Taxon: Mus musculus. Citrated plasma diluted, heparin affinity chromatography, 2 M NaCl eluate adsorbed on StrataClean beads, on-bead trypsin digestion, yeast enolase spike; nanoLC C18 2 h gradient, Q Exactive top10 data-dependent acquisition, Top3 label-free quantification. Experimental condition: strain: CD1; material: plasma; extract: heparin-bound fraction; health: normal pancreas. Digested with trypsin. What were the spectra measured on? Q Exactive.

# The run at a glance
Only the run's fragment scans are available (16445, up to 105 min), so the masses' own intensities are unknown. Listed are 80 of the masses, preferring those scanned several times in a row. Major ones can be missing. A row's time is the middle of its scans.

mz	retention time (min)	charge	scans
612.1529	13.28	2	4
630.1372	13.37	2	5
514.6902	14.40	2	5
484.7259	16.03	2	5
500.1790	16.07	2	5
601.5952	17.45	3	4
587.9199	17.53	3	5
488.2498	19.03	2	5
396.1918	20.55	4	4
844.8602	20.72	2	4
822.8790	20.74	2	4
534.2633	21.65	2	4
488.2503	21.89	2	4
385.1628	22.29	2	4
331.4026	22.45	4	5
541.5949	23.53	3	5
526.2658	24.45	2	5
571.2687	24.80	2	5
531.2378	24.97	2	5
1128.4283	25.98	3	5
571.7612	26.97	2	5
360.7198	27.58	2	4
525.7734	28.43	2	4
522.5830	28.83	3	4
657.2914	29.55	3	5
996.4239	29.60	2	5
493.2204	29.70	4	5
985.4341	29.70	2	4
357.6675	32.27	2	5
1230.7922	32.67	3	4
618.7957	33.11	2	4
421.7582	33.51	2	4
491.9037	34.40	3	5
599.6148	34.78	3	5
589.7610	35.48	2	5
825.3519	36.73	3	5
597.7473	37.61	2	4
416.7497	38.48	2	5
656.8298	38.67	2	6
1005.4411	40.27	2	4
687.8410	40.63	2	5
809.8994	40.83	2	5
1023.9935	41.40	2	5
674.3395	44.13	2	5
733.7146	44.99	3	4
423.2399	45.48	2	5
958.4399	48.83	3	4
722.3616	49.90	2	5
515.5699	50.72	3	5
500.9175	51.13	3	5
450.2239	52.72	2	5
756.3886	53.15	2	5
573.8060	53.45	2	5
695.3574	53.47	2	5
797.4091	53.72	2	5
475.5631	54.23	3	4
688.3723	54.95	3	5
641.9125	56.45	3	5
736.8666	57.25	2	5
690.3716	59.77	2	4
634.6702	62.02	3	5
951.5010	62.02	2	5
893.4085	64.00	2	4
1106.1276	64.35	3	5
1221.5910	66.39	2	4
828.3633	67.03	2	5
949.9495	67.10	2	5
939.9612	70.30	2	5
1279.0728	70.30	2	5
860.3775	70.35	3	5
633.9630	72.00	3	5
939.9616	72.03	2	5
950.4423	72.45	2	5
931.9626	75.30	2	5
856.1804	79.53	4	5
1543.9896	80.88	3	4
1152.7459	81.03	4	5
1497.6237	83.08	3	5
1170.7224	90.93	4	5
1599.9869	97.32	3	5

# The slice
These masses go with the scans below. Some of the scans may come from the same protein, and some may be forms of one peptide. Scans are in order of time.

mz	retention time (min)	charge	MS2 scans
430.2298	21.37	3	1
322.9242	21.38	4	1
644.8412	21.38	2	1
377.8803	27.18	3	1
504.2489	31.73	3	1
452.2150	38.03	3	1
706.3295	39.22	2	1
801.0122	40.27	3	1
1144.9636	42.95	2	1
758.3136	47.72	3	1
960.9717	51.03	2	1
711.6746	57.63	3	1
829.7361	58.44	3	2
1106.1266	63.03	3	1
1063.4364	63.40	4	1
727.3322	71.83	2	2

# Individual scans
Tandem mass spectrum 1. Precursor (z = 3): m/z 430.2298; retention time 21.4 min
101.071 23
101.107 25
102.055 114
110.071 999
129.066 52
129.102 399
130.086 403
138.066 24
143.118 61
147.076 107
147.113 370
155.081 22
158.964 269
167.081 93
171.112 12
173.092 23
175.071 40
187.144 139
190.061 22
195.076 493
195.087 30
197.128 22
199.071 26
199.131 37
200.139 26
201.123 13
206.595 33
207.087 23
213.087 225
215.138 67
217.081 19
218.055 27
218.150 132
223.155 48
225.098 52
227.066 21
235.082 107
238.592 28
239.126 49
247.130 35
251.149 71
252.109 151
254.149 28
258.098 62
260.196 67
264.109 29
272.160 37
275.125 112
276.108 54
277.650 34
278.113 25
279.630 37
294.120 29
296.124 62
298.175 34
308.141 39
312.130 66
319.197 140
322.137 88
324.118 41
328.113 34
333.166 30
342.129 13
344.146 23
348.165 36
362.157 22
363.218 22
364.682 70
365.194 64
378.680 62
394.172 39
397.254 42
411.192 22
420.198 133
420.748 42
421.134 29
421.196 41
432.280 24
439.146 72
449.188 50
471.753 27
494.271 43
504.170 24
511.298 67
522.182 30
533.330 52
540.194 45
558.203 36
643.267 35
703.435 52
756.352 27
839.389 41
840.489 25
Likeliest peptide: SSHHHGLTITAK (99%)
Source protein: Protein AMBP (Ambp, Q07456)
Identified fragments:
mz,ion
147.113,y1+
218.150,y2+
319.197,y3+
432.280,y4+
533.330,y5+
703.435,y7+
840.489,y8+
420.748,y8++
175.071,b2+
312.130,b3+
449.188,b4+
225.098,b4++
643.267,b6+
322.137,b6++
756.352,b7+
378.680,b7++
129.102,y1-H2O+
130.086,y1-NH3+
200.139,y2-H2O+
201.123,y2-NH3+
294.120,b3-H2O+
839.389,b8-H2O+
420.198,b8-H2O++
147.076,a2+
421.196,a4+
143.118,GL-CO internal
155.081,TA-H2O internal
171.112,GL internal
173.092,TA internal
187.144,LT-CO internal
195.087,HG internal
197.128,LT-H2O internal
215.138,LT internal
247.130,HH-CO internal
254.149,GLT-H2O internal
272.160,GLT internal
275.125,HH internal
344.146,SHH-H2O internal
362.157,SHH internal
101.107,Imm-K
110.071,Imm-H

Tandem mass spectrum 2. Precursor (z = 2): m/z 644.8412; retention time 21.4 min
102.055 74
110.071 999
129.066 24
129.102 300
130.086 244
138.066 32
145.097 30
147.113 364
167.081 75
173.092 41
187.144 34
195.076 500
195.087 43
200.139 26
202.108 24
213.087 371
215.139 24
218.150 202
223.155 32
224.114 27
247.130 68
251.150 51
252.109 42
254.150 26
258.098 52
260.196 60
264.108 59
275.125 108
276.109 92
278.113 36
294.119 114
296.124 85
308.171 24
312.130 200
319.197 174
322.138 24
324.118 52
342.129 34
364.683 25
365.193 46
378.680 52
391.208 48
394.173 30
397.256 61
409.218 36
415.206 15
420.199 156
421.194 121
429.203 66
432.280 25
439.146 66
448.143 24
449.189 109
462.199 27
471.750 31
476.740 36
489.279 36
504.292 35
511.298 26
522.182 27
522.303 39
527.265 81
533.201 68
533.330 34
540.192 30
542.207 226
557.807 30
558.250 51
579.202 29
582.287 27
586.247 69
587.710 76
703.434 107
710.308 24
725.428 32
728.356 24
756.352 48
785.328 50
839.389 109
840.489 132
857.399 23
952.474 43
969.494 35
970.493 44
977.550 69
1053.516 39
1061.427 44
The same neutral mass as scan 1, at another charge and at about the same time. Recurring here: that scan's b7++, y1+, y2+, y3+, y4+, y5+, y7+ and y8+.
Likeliest peptide: SSHHHGLTITAK (99%)
Source protein: Protein AMBP (Ambp, Q07456)
Identified fragments:
mz,ion
147.113,y1+
218.150,y2+
319.197,y3+
432.280,y4+
533.330,y5+
703.434,y7+
840.489,y8+
977.550,y9+
489.279,y9++
557.807,y10++
312.130,b3+
449.189,b4+
586.247,b5+
322.138,b6++
756.352,b7+
378.680,b7++
857.399,b8+
429.203,b8++
129.102,y1-H2O+
130.086,y1-NH3+
200.139,y2-H2O+
294.119,b3-H2O+
839.389,b8-H2O+
420.199,b8-H2O++
952.474,b9-H2O+
476.740,b9-H2O++
1053.516,b10-H2O+
527.265,b10-H2O++
421.194,a4+
558.250,a5+
728.356,a7+
145.097,TA-CO internal
173.092,TA internal
187.144,LT-CO internal
195.087,HG internal
215.139,LT internal
247.130,HH-CO internal
275.125,HH internal
308.171,HGL internal
409.218,HGLT internal
110.071,Imm-H

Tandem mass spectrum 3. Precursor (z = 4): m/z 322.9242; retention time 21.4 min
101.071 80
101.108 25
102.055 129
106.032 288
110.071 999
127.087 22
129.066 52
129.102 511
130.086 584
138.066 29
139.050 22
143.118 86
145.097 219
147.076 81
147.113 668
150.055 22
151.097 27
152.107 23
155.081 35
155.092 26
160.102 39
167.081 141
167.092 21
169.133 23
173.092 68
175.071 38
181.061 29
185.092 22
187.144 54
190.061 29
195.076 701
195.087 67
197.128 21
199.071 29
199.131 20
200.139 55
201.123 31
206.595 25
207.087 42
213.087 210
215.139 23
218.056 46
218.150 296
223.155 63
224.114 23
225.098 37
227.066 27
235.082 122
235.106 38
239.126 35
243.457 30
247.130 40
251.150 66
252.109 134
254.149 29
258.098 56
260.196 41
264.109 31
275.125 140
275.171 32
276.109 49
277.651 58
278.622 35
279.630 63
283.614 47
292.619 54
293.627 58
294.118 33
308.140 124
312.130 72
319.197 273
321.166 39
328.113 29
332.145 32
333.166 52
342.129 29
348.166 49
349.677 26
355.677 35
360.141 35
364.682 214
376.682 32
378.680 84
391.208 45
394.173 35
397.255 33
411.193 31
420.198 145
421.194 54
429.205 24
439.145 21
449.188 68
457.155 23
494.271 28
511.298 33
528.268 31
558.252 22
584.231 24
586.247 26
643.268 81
Same neutral mass as scan 1, at another charge and at about the same time. Recurring here: that scan's b3+, b4+, b4++, b6+, b7++, y1+, y2+ and y3+.
Likeliest peptide: SSHHHGLTITAK (99%)
Source protein: Protein AMBP (Ambp, Q07456)
Identified fragments:
mz,ion
147.113,y1+
218.150,y2+
319.197,y3+
160.102,y3++
175.071,b2+
312.130,b3+
449.188,b4+
225.098,b4++
586.247,b5+
293.627,b5++
643.268,b6+
378.680,b7++
429.205,b8++
129.102,y1-H2O+
130.086,y1-NH3+
200.139,y2-H2O+
201.123,y2-NH3+
151.097,y3-H2O++
294.118,b3-H2O+
420.198,b8-H2O++
147.076,a2+
421.194,a4+
558.252,a5+
145.097,TA-CO internal
155.081,TA-H2O internal
167.092,HG-CO internal
173.092,TA internal
187.144,LT-CO internal
195.087,HG internal
197.128,LT-H2O internal
215.139,LT internal
247.130,HH-CO internal
275.125,HH internal
332.145,HHG internal
101.108,Imm-K
110.071,Imm-H

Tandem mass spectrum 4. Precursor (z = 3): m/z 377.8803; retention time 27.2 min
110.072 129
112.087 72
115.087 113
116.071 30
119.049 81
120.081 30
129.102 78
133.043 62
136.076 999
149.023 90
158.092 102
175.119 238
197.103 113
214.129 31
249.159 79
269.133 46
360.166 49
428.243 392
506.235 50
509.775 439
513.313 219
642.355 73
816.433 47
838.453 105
Likeliest peptide: LYGREPQLR (95%)
Source protein: Protein AMBP (Ambp, Q07456)
Identified fragments:
mz,ion
175.119,y1+
513.313,y4+
642.355,y5+
428.243,y7++
509.775,y8++
158.092,y1-NH3+
838.453,y7-NH3+
249.159,a2+
214.129,GR internal
506.235,YGRE internal
112.087,Imm-R-NH3
136.076,Imm-Y

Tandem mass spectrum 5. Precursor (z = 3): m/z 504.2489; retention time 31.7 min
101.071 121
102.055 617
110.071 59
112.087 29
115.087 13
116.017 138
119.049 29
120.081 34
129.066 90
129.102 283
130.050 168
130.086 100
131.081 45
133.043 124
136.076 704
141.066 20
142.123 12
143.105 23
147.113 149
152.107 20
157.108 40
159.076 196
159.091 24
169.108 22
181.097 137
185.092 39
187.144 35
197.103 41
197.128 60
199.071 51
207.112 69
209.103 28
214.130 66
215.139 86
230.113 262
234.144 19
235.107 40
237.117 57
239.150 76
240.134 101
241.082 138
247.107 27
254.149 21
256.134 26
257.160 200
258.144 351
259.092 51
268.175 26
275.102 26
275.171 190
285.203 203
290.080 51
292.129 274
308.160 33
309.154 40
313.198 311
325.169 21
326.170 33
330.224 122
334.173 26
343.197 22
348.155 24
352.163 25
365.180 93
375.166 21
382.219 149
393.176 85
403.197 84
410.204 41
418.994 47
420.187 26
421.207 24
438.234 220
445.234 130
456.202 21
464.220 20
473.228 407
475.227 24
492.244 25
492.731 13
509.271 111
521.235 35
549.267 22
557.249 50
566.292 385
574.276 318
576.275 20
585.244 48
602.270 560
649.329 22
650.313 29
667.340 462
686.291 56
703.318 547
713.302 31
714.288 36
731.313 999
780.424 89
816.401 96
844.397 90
Likeliest peptide: RGVC[+57.0215]EEITGAYQK (99%)
Source protein: Protein AMBP (Ambp, Q07456)
Identified fragments:
mz,ion
147.113,y1+
275.171,y2+
438.234,y3+
509.271,y4+
566.292,y5+
667.340,y6+
334.173,y6++
780.424,y7+
214.130,b2+
313.198,b3+
473.228,b4+
237.117,b4++
602.270,b5+
731.313,b6+
844.397,b7+
129.102,y1-H2O+
130.086,y1-NH3+
257.160,y2-H2O+
258.144,y2-NH3+
421.207,y3-NH3+
492.244,y4-NH3+
549.267,y5-NH3+
649.329,y6-H2O+
650.313,y6-NH3+
325.169,y6-H2O++
197.103,b2-NH3+
456.202,b4-NH3+
585.244,b5-NH3+
713.302,b6-H2O+
714.288,b6-NH3+
464.220,b8-H2O++
492.731,b9-H2O++
285.203,a3+
445.234,a4+
574.276,a5+
703.318,a6+
816.401,a7+
129.066,GA internal
131.081,TG-CO internal
141.066,TG-H2O internal
159.076,TG internal
187.144,IT-CO internal
197.128,IT-H2O internal
207.112,AY-CO internal
215.139,IT internal
230.113,TGA internal
235.107,AY internal
241.082,EE-H2O internal
259.092,EE internal
290.080,C[+57.0215]E internal
292.129,YQ internal
343.197,ITGA internal
393.176,TGAY internal
420.187,GAYQ internal
101.071,Imm-Q
102.055,Imm-E
112.087,Imm-R-NH3
133.043,Imm-C(cam)
136.076,Imm-Y

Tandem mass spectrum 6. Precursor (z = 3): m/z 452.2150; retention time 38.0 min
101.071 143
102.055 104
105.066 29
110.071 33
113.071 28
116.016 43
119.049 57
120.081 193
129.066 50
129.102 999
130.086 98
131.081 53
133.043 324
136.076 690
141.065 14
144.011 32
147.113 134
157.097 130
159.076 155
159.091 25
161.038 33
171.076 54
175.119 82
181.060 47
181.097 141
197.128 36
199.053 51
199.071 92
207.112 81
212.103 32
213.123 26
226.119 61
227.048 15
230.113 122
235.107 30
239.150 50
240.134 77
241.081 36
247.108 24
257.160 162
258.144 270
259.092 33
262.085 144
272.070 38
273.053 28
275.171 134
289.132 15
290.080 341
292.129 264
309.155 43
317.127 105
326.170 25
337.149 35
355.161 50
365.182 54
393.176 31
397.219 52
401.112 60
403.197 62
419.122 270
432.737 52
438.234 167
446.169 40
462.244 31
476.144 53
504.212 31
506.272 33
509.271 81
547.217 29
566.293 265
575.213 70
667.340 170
Compared with scan 5, the neutral mass is about 156.10 Da lighter. Recurring here: that scan's y1+, y2+, y3+, y4+, y5+ and y6+. Moved by the same mass: scan 5's b3+ to 157.097 (b2+ here), b4+ to 317.127 (b3+ here), b5+ to 446.169 (b4+ here), b6+ to 575.213 (b5+ here).
Likeliest peptide: GVC[+57.0215]EEITGAYQK (99%)
Source protein: Protein AMBP (Ambp, Q07456)
Identified fragments:
mz,ion
147.113,y1+
275.171,y2+
438.234,y3+
509.271,y4+
566.293,y5+
667.340,y6+
157.097,b2+
317.127,b3+
446.169,b4+
575.213,b5+
130.086,y1-NH3+
257.160,y2-H2O+
258.144,y2-NH3+
129.102,a2+
289.132,a3+
547.217,a5+
129.066,GA internal
131.081,TG-CO internal
141.065,TG-H2O internal
159.076,TG internal
207.112,AY-CO internal
212.103,TGA-H2O internal
230.113,TGA internal
235.107,AY internal
241.081,EE-H2O internal
259.092,EE internal
262.085,C[+57.0215]E-CO internal
272.070,C[+57.0215]E-H2O internal
290.080,C[+57.0215]E internal
292.129,YQ internal
393.176,TGAY internal
401.112,C[+57.0215]EE-H2O internal
419.122,C[+57.0215]EE internal
101.071,Imm-Q
102.055,Imm-E
133.043,Imm-C(cam)
136.076,Imm-Y

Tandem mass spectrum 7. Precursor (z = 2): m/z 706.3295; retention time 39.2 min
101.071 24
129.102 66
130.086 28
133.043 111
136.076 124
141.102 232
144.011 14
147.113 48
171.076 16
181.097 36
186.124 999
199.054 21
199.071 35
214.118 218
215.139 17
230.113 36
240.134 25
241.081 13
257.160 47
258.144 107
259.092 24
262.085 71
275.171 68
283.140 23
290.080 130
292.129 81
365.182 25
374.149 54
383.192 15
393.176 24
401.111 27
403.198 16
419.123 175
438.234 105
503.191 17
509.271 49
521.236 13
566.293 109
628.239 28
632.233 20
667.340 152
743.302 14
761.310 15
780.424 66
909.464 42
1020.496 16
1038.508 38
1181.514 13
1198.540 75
Relative to scan 6, this peptide measures about 57.02 Da heavier. Shared peaks include that scan's y1+, y2+, y3+, y4+, y5+ and y6+. Shifted by that mass: that scan's b2+ to 214.118, b3+ to 374.149, b4+ to 503.191, b5+ to 632.233.
Likeliest peptide: [+57.0215]-GVC[+57.0215]EEITGAYQK (70%)
Source protein: Protein AMBP (Ambp, Q07456), if the peptide is right
Identified fragments:
mz,ion
147.113,y1+
275.171,y2+
438.234,y3+
509.271,y4+
566.293,y5+
667.340,y6+
780.424,y7+
909.464,y8+
1038.508,y9+
1198.540,y10+
214.118,b2+
374.149,b3+
503.191,b4+
632.233,b5+
129.102,y1-H2O+
130.086,y1-NH3+
257.160,y2-H2O+
258.144,y2-NH3+
1020.496,y9-H2O+
1181.514,y10-NH3+
186.124,a2+
215.139,IT internal
230.113,TGA internal
241.081,EE-H2O internal
259.092,EE internal
262.085,C[+57.0215]E-CO internal
290.080,C[+57.0215]E internal
292.129,YQ internal
393.176,TGAY internal
401.111,C[+57.0215]EE-H2O internal
419.123,C[+57.0215]EE internal
101.071,Imm-Q
133.043,Imm-C(cam)
136.076,Imm-Y

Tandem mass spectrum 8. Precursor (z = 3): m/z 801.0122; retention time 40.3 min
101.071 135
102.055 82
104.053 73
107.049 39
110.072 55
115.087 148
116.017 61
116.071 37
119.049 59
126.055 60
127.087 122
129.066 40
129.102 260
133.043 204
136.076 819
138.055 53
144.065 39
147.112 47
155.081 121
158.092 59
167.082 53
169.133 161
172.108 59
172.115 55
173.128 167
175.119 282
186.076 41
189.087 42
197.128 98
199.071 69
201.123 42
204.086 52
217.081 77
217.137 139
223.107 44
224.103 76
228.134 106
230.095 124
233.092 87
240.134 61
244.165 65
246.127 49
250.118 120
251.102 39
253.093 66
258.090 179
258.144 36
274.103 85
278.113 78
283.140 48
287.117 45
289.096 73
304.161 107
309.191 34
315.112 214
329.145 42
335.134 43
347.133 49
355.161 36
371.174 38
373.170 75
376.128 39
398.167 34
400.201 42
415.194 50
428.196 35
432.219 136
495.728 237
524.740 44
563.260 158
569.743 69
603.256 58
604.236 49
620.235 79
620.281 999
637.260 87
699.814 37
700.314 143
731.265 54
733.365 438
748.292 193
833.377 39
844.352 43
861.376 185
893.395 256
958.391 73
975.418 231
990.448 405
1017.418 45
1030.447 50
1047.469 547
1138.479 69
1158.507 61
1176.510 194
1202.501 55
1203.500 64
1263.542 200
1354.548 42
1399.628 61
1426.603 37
Likeliest peptide: KEDSC[+57.0215]QLNYSEGPC[+57.0215]LGMQER (99%)
Source protein: Protein AMBP (Ambp, Q07456)
Identified fragments:
mz,ion
175.119,y1+
304.161,y2+
432.219,y3+
563.260,y4+
620.281,y5+
733.365,y6+
893.395,y7+
990.448,y8+
495.728,y8++
1047.469,y9+
1176.510,y10+
1263.542,y11+
1426.603,y12+
258.144,b2+
373.170,b3+
620.235,b5+
748.292,b6+
861.376,b7+
975.418,b8+
1138.479,b9+
569.743,b9++
1354.548,b11+
158.092,y1-NH3+
415.194,y3-NH3+
603.256,y5-NH3+
1030.447,y9-NH3+
1158.507,y10-H2O+
240.134,b2-H2O+
355.161,b3-H2O+
731.265,b6-NH3+
844.352,b7-NH3+
958.391,b8-NH3+
833.377,a7+
127.087,GP-CO internal
155.081,GP internal
189.087,SE-CO internal
199.071,SE-H2O internal
217.081,SE internal
223.107,YS-CO internal
228.134,LN internal
230.095,PC[+57.0215]-CO internal
233.092,YS-H2O internal
250.118,NY-CO internal
251.102,YS internal
258.090,PC[+57.0215] internal
274.103,SEG internal
278.113,NY internal
289.096,C[+57.0215]Q internal
315.112,GPC[+57.0215] internal
371.174,PC[+57.0215]L internal
376.128,SC[+57.0215]Q internal
428.196,GPC[+57.0215]L internal
101.071,Imm-Q
102.055,Imm-E
104.053,Imm-M
133.043,Imm-C(cam)
136.076,Imm-Y

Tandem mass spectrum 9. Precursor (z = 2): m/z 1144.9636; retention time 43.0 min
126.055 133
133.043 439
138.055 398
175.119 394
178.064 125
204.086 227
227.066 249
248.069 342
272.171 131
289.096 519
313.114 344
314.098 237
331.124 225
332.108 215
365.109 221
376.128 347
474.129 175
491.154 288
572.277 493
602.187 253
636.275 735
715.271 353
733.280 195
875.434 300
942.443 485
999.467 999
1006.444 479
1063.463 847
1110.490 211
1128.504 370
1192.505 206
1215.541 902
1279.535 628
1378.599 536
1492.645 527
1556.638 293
Likeliest peptide: EDSC[+57.0215]QLNYSEGPC[+57.0215]LGM[+15.9949]QER (90%)
Source protein: Protein AMBP (Ambp, Q07456)
Identified fragments:
mz,ion
175.119,y1+
636.275,y5+
1006.444,y8+
1063.463,y9+
1192.505,y10+
1279.535,y11+
1556.638,y13+
332.108,b3+
733.280,b6+
572.277,y5-CH4SO+
942.443,y8-CH4SO+
999.467,y9-CH4SO+
1128.504,y10-CH4SO+
1215.541,y11-CH4SO+
1378.599,y12-CH4SO+
1492.645,y13-CH4SO+
227.066,b2-H2O+
314.098,b3-H2O+
474.129,b4-H2O+
602.187,b5-H2O+
715.271,b6-H2O+
376.128,SC[+57.0215]Q internal
491.154,DSC[+57.0215]Q internal
133.043,Imm-C(cam)

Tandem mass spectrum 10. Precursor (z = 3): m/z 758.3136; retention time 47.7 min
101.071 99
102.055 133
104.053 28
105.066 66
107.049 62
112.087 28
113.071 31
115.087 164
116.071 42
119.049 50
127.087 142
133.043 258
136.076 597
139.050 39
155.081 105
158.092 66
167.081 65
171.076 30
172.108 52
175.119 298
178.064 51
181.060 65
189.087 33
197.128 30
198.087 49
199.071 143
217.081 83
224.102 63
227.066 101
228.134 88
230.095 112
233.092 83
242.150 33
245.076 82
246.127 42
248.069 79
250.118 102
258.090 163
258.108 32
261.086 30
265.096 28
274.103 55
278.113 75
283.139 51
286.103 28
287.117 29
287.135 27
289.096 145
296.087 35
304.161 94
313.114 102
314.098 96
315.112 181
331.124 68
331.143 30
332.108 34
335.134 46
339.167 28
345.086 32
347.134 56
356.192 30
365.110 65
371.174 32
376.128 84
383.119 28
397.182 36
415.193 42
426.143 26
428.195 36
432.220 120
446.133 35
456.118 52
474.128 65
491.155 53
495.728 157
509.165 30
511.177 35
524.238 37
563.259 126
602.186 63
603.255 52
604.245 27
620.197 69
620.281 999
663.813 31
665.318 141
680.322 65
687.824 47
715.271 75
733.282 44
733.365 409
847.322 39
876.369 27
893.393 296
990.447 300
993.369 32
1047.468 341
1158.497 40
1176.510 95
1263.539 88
Relative to scan 9, this peptide measures about 15.99 Da lighter. Shared peaks include scan 9's b3+, b6+ and y1+. Moved by the same mass: that scan's y5+ to 620.281, y8+ to 990.447, y9+ to 1047.468, y10+ to 1176.510, y11+ to 1263.539.
Likeliest peptide: EDSC[+57.0215]QLNYSEGPC[+57.0215]LGMQER (99%)
Source protein: Protein AMBP (Ambp, Q07456)
Identified fragments:
mz,ion
175.119,y1+
304.161,y2+
432.220,y3+
563.259,y4+
620.281,y5+
733.365,y6+
893.393,y7+
990.447,y8+
495.728,y8++
1047.468,y9+
524.238,y9++
1176.510,y10+
1263.539,y11+
245.076,b2+
332.108,b3+
620.197,b5+
733.282,b6+
847.322,b7+
158.092,y1-NH3+
287.135,y2-NH3+
415.193,y3-NH3+
603.255,y5-NH3+
876.369,y7-NH3+
1158.497,y10-H2O+
227.066,b2-H2O+
314.098,b3-H2O+
474.128,b4-H2O+
602.186,b5-H2O+
715.271,b6-H2O+
993.369,b8-NH3+
102.055,a1+
217.081,a2+
127.087,GP-CO internal
155.081,GP internal
228.134,LN internal
230.095,PC[+57.0215]-CO internal
242.150,QL internal
248.069,SC[+57.0215] internal
250.118,NY-CO internal
258.090,PC[+57.0215] internal
258.108,QE internal
274.103,SEG internal
278.113,NY internal
289.096,C[+57.0215]Q internal
315.112,GPC[+57.0215] internal
331.143,C[+57.0215]LG internal
356.192,QLN internal
371.174,PC[+57.0215]L internal
376.128,SC[+57.0215]Q internal
428.195,GPC[+57.0215]L internal
491.155,DSC[+57.0215]Q internal
101.071,Imm-Q
104.053,Imm-M
112.087,Imm-R-NH3
133.043,Imm-C(cam)
136.076,Imm-Y

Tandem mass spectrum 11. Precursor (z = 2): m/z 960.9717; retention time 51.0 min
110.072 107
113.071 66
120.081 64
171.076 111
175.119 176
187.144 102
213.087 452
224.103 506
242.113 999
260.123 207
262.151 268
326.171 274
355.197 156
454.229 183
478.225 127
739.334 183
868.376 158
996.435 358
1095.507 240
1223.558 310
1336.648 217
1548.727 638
Likeliest peptide: ASTLPDIQVQENFSESR (99%)
Source protein: Protein AMBP (Ambp, Q07456)
Identified fragments:
mz,ion
175.119,y1+
262.151,y2+
478.225,y4+
739.334,y6+
868.376,y7+
996.435,y8+
1095.507,y9+
1223.558,y10+
1336.648,y11+
1548.727,y13+
260.123,b3+
242.113,b3-H2O+
355.197,b4-H2O+
213.087,PD internal
326.171,LPD internal
454.229,PDIQ internal
120.081,Imm-F

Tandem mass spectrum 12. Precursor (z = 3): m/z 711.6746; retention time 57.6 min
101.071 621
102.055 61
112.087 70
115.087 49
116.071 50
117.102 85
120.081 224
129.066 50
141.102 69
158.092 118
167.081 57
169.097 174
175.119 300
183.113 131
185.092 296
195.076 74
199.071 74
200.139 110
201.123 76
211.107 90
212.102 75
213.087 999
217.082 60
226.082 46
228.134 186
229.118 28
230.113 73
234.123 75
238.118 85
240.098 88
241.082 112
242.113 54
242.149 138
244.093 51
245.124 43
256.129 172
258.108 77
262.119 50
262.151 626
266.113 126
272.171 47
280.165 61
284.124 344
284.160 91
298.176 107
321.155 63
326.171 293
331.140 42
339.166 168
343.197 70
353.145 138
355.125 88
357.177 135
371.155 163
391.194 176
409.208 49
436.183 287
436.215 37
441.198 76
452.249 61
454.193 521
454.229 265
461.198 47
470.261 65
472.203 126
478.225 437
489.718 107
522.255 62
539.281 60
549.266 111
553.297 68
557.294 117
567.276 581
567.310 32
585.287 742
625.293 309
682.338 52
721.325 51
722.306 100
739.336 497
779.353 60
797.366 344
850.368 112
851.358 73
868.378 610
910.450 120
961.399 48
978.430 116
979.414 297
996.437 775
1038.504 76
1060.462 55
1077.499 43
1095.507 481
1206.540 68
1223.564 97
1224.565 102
Relative to scan 11, the neutral mass is about 212.07 Da heavier. Shared peaks include scan 11's y1+, y2+, y4+, y6+, y7+, y8+, y9+ and y10+. Shifted by that mass: scan 11's b3+ to 472.203 (b5+ here).
Likeliest peptide: DPASTLPDIQVQENFSESR (99%)
Source protein: Protein AMBP (Ambp, Q07456)
Identified fragments:
mz,ion
175.119,y1+
262.151,y2+
391.194,y3+
478.225,y4+
625.293,y5+
739.336,y6+
868.378,y7+
996.437,y8+
1095.507,y9+
1223.564,y10+
213.087,b2+
284.124,b3+
371.155,b4+
472.203,b5+
585.287,b6+
682.338,b7+
797.366,b8+
910.450,b9+
1038.504,b10+
158.092,y1-NH3+
245.124,y2-NH3+
461.198,y4-NH3+
721.325,y6-H2O+
722.306,y6-NH3+
850.368,y7-H2O+
851.358,y7-NH3+
978.430,y8-H2O+
979.414,y8-NH3+
489.718,y8-H2O++
1077.499,y9-H2O+
1206.540,y10-NH3+
195.076,b2-H2O+
266.113,b3-H2O+
353.145,b4-H2O+
454.193,b5-H2O+
567.276,b6-H2O+
779.353,b8-H2O+
185.092,a2+
256.129,a3+
557.294,a6+
141.102,PA-CO internal
169.097,PA internal
199.071,SE-H2O internal
200.139,QV-CO internal
201.123,DI-CO internal
217.082,SE internal
226.082,EN-H2O internal
228.134,QV internal
229.118,DI internal
230.113,QE-CO internal
234.123,NF-CO internal
240.098,QE-H2O internal
242.149,IQ internal
244.093,EN internal
258.108,QE internal
262.119,NF internal
326.171,LPD internal
357.177,DIQ internal
454.229,PDIQ internal
470.261,PASTL internal
553.297,PDIQV internal
567.310,PASTLP internal
101.071,Imm-Q
102.055,Imm-E
112.087,Imm-R-NH3
120.081,Imm-F
1224.565,y10+ isotope

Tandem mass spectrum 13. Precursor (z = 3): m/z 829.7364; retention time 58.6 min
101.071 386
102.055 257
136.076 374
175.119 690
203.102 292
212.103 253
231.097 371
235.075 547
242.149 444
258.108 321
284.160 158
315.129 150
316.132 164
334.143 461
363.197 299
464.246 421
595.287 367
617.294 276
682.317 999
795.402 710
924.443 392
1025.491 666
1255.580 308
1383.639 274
Likeliest peptide: M[+15.9949]SVSTLVLQEGATETEISMTSTR (99%)
Source protein: Protein AMBP (Ambp, Q07456)
Identified fragments:
mz,ion
175.119,y1+
363.197,y3+
464.246,y4+
595.287,y5+
682.317,y6+
795.402,y7+
924.443,y8+
1025.491,y9+
1255.580,y11+
1383.639,y13+
235.075,b2+
334.143,b3+
316.132,b3-H2O+
617.294,b6-H2O+
203.102,TE-CO internal
231.097,TE internal
242.149,LQ internal
258.108,QE internal
315.129,QEG internal
101.071,Imm-Q
102.055,Imm-E

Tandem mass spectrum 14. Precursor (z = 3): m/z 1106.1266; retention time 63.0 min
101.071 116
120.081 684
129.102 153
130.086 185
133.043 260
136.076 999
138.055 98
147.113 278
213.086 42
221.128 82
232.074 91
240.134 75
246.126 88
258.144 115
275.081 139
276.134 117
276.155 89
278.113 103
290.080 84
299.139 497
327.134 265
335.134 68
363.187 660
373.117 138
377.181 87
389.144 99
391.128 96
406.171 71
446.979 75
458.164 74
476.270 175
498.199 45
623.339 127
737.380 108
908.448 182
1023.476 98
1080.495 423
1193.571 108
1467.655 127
Likeliest peptide: YYYNGASMAC[+57.0215]ETFQYGGC[+57.0215]LGN[+0.9840]GNNFISEK (90%)
Source protein: Protein AMBP (Ambp, Q07456)
Identified fragments:
mz,ion
147.113,y1+
276.155,y2+
363.187,y3+
476.270,y4+
623.339,y5+
737.380,y6+
908.448,y8+
1023.476,y9+
1080.495,y10+
1193.571,y11+
1467.655,y14+
327.134,b2+
129.102,y1-H2O+
130.086,y1-NH3+
258.144,y2-H2O+
299.139,a2+
232.074,AC[+57.0215] internal
275.081,GGC[+57.0215] internal
276.134,FQ internal
278.113,YN internal
290.080,C[+57.0215]E internal
335.134,YNG internal
373.117,C[+57.0215]ET-H2O internal
377.181,TFQ internal
391.128,C[+57.0215]ET internal
406.171,YNGA internal
498.199,YYNG internal
101.071,Imm-Q
120.081,Imm-F
133.043,Imm-C(cam)
136.076,Imm-Y

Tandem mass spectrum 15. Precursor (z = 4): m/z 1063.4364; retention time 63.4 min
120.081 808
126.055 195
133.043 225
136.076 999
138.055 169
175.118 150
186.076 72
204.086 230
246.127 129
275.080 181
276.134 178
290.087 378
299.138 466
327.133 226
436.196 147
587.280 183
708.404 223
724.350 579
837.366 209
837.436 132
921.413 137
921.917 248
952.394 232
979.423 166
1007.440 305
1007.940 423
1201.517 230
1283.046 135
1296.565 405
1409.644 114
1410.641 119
Likeliest peptide: YYYNGASMAC[+57.0215]ETFQYGGC[+57.0215]LGN[+0.9840]GNNFISEKDC[+57.0215]LQTC[+57.0215]R picked at isotope +1 (75%); or YYYN[+0.9840]GASMAC[+57.0215]ETFQYGGC[+57.0215]LGNGNNFISEKDC[+57.0215]LQTC[+57.0215]R picked at isotope +1 (5%)
Source protein: Protein AMBP (Ambp, Q07456), if the peptide is right
Identified fragments under the best match:
mz,ion
175.118,y1+
436.196,y3+
837.366,y6+
952.394,y7+
1296.565,y10+
1409.644,y11+
921.413,y15++
1007.440,y17++
327.133,b2+
299.138,a2+
275.080,GGC[+57.0215] internal
276.134,FQ internal
120.081,Imm-F
133.043,Imm-C(cam)
136.076,Imm-Y
921.917,y15++ isotope
1007.940,y17++ isotope
1410.641,y11+ isotope

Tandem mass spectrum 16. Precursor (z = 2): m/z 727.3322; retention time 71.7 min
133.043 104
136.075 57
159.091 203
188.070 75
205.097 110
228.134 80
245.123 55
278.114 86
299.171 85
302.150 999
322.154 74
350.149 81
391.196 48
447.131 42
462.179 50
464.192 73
Likeliest peptide: WYNLAVGSTC[+57.0215]PW (80%)
Source protein: Protein AMBP (Ambp, Q07456), if the peptide is right
Identified fragments:
mz,ion
205.097,y1+
302.150,y2+
462.179,y3+
350.149,b2+
464.192,b3+
322.154,a2+
228.134,NL internal
278.114,YN internal
299.171,NLA internal
391.196,YNL internal
133.043,Imm-C(cam)
136.075,Imm-Y
159.091,Imm-W

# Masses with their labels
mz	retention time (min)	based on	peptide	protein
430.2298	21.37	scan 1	SSHHHGLTITAK	Ambp
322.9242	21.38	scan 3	SSHHHGLTITAK	Ambp
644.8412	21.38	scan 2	SSHHHGLTITAK	Ambp
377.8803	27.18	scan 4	LYGREPQLR	Ambp
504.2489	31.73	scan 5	RGVC[+57.0215]EEITGAYQK	Ambp
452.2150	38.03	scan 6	GVC[+57.0215]EEITGAYQK	Ambp
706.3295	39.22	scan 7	[+57.0215]-GVC[+57.0215]EEITGAYQK (uncertain)	Ambp, if the peptide is right
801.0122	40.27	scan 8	KEDSC[+57.0215]QLNYSEGPC[+57.0215]LGMQER	Ambp
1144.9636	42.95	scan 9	EDSC[+57.0215]QLNYSEGPC[+57.0215]LGM[+15.9949]QER	Ambp
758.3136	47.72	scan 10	EDSC[+57.0215]QLNYSEGPC[+57.0215]LGMQER	Ambp
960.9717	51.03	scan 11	ASTLPDIQVQENFSESR	Ambp
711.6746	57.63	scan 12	DPASTLPDIQVQENFSESR	Ambp
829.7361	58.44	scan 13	M[+15.9949]SVSTLVLQEGATETEISMTSTR	Ambp
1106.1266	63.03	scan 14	YYYNGASMAC[+57.0215]ETFQYGGC[+57.0215]LGN[+0.9840]GNNFISEK	Ambp
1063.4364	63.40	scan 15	YYYNGASMAC[+57.0215]ETFQYGGC[+57.0215]LGN[+0.9840]GNNFISEKDC[+57.0215]LQTC[+57.0215]R picked at isotope +1 (uncertain)	Ambp, if the peptide is right
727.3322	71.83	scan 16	WYNLAVGSTC[+57.0215]PW (uncertain)	Ambp, if the peptide is right

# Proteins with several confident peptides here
- Scans 1, 2, 3, 4, 5, 6, 8, 9, 10, 11, 12, 13 and 14: 10 peptides of Protein AMBP (Ambp, Q07456). These scans cover residues 20-38, 62-84, 87-99, 137-157 and 226-274 of its 349 residues. Scans 7, 15 and 16 may belong here too.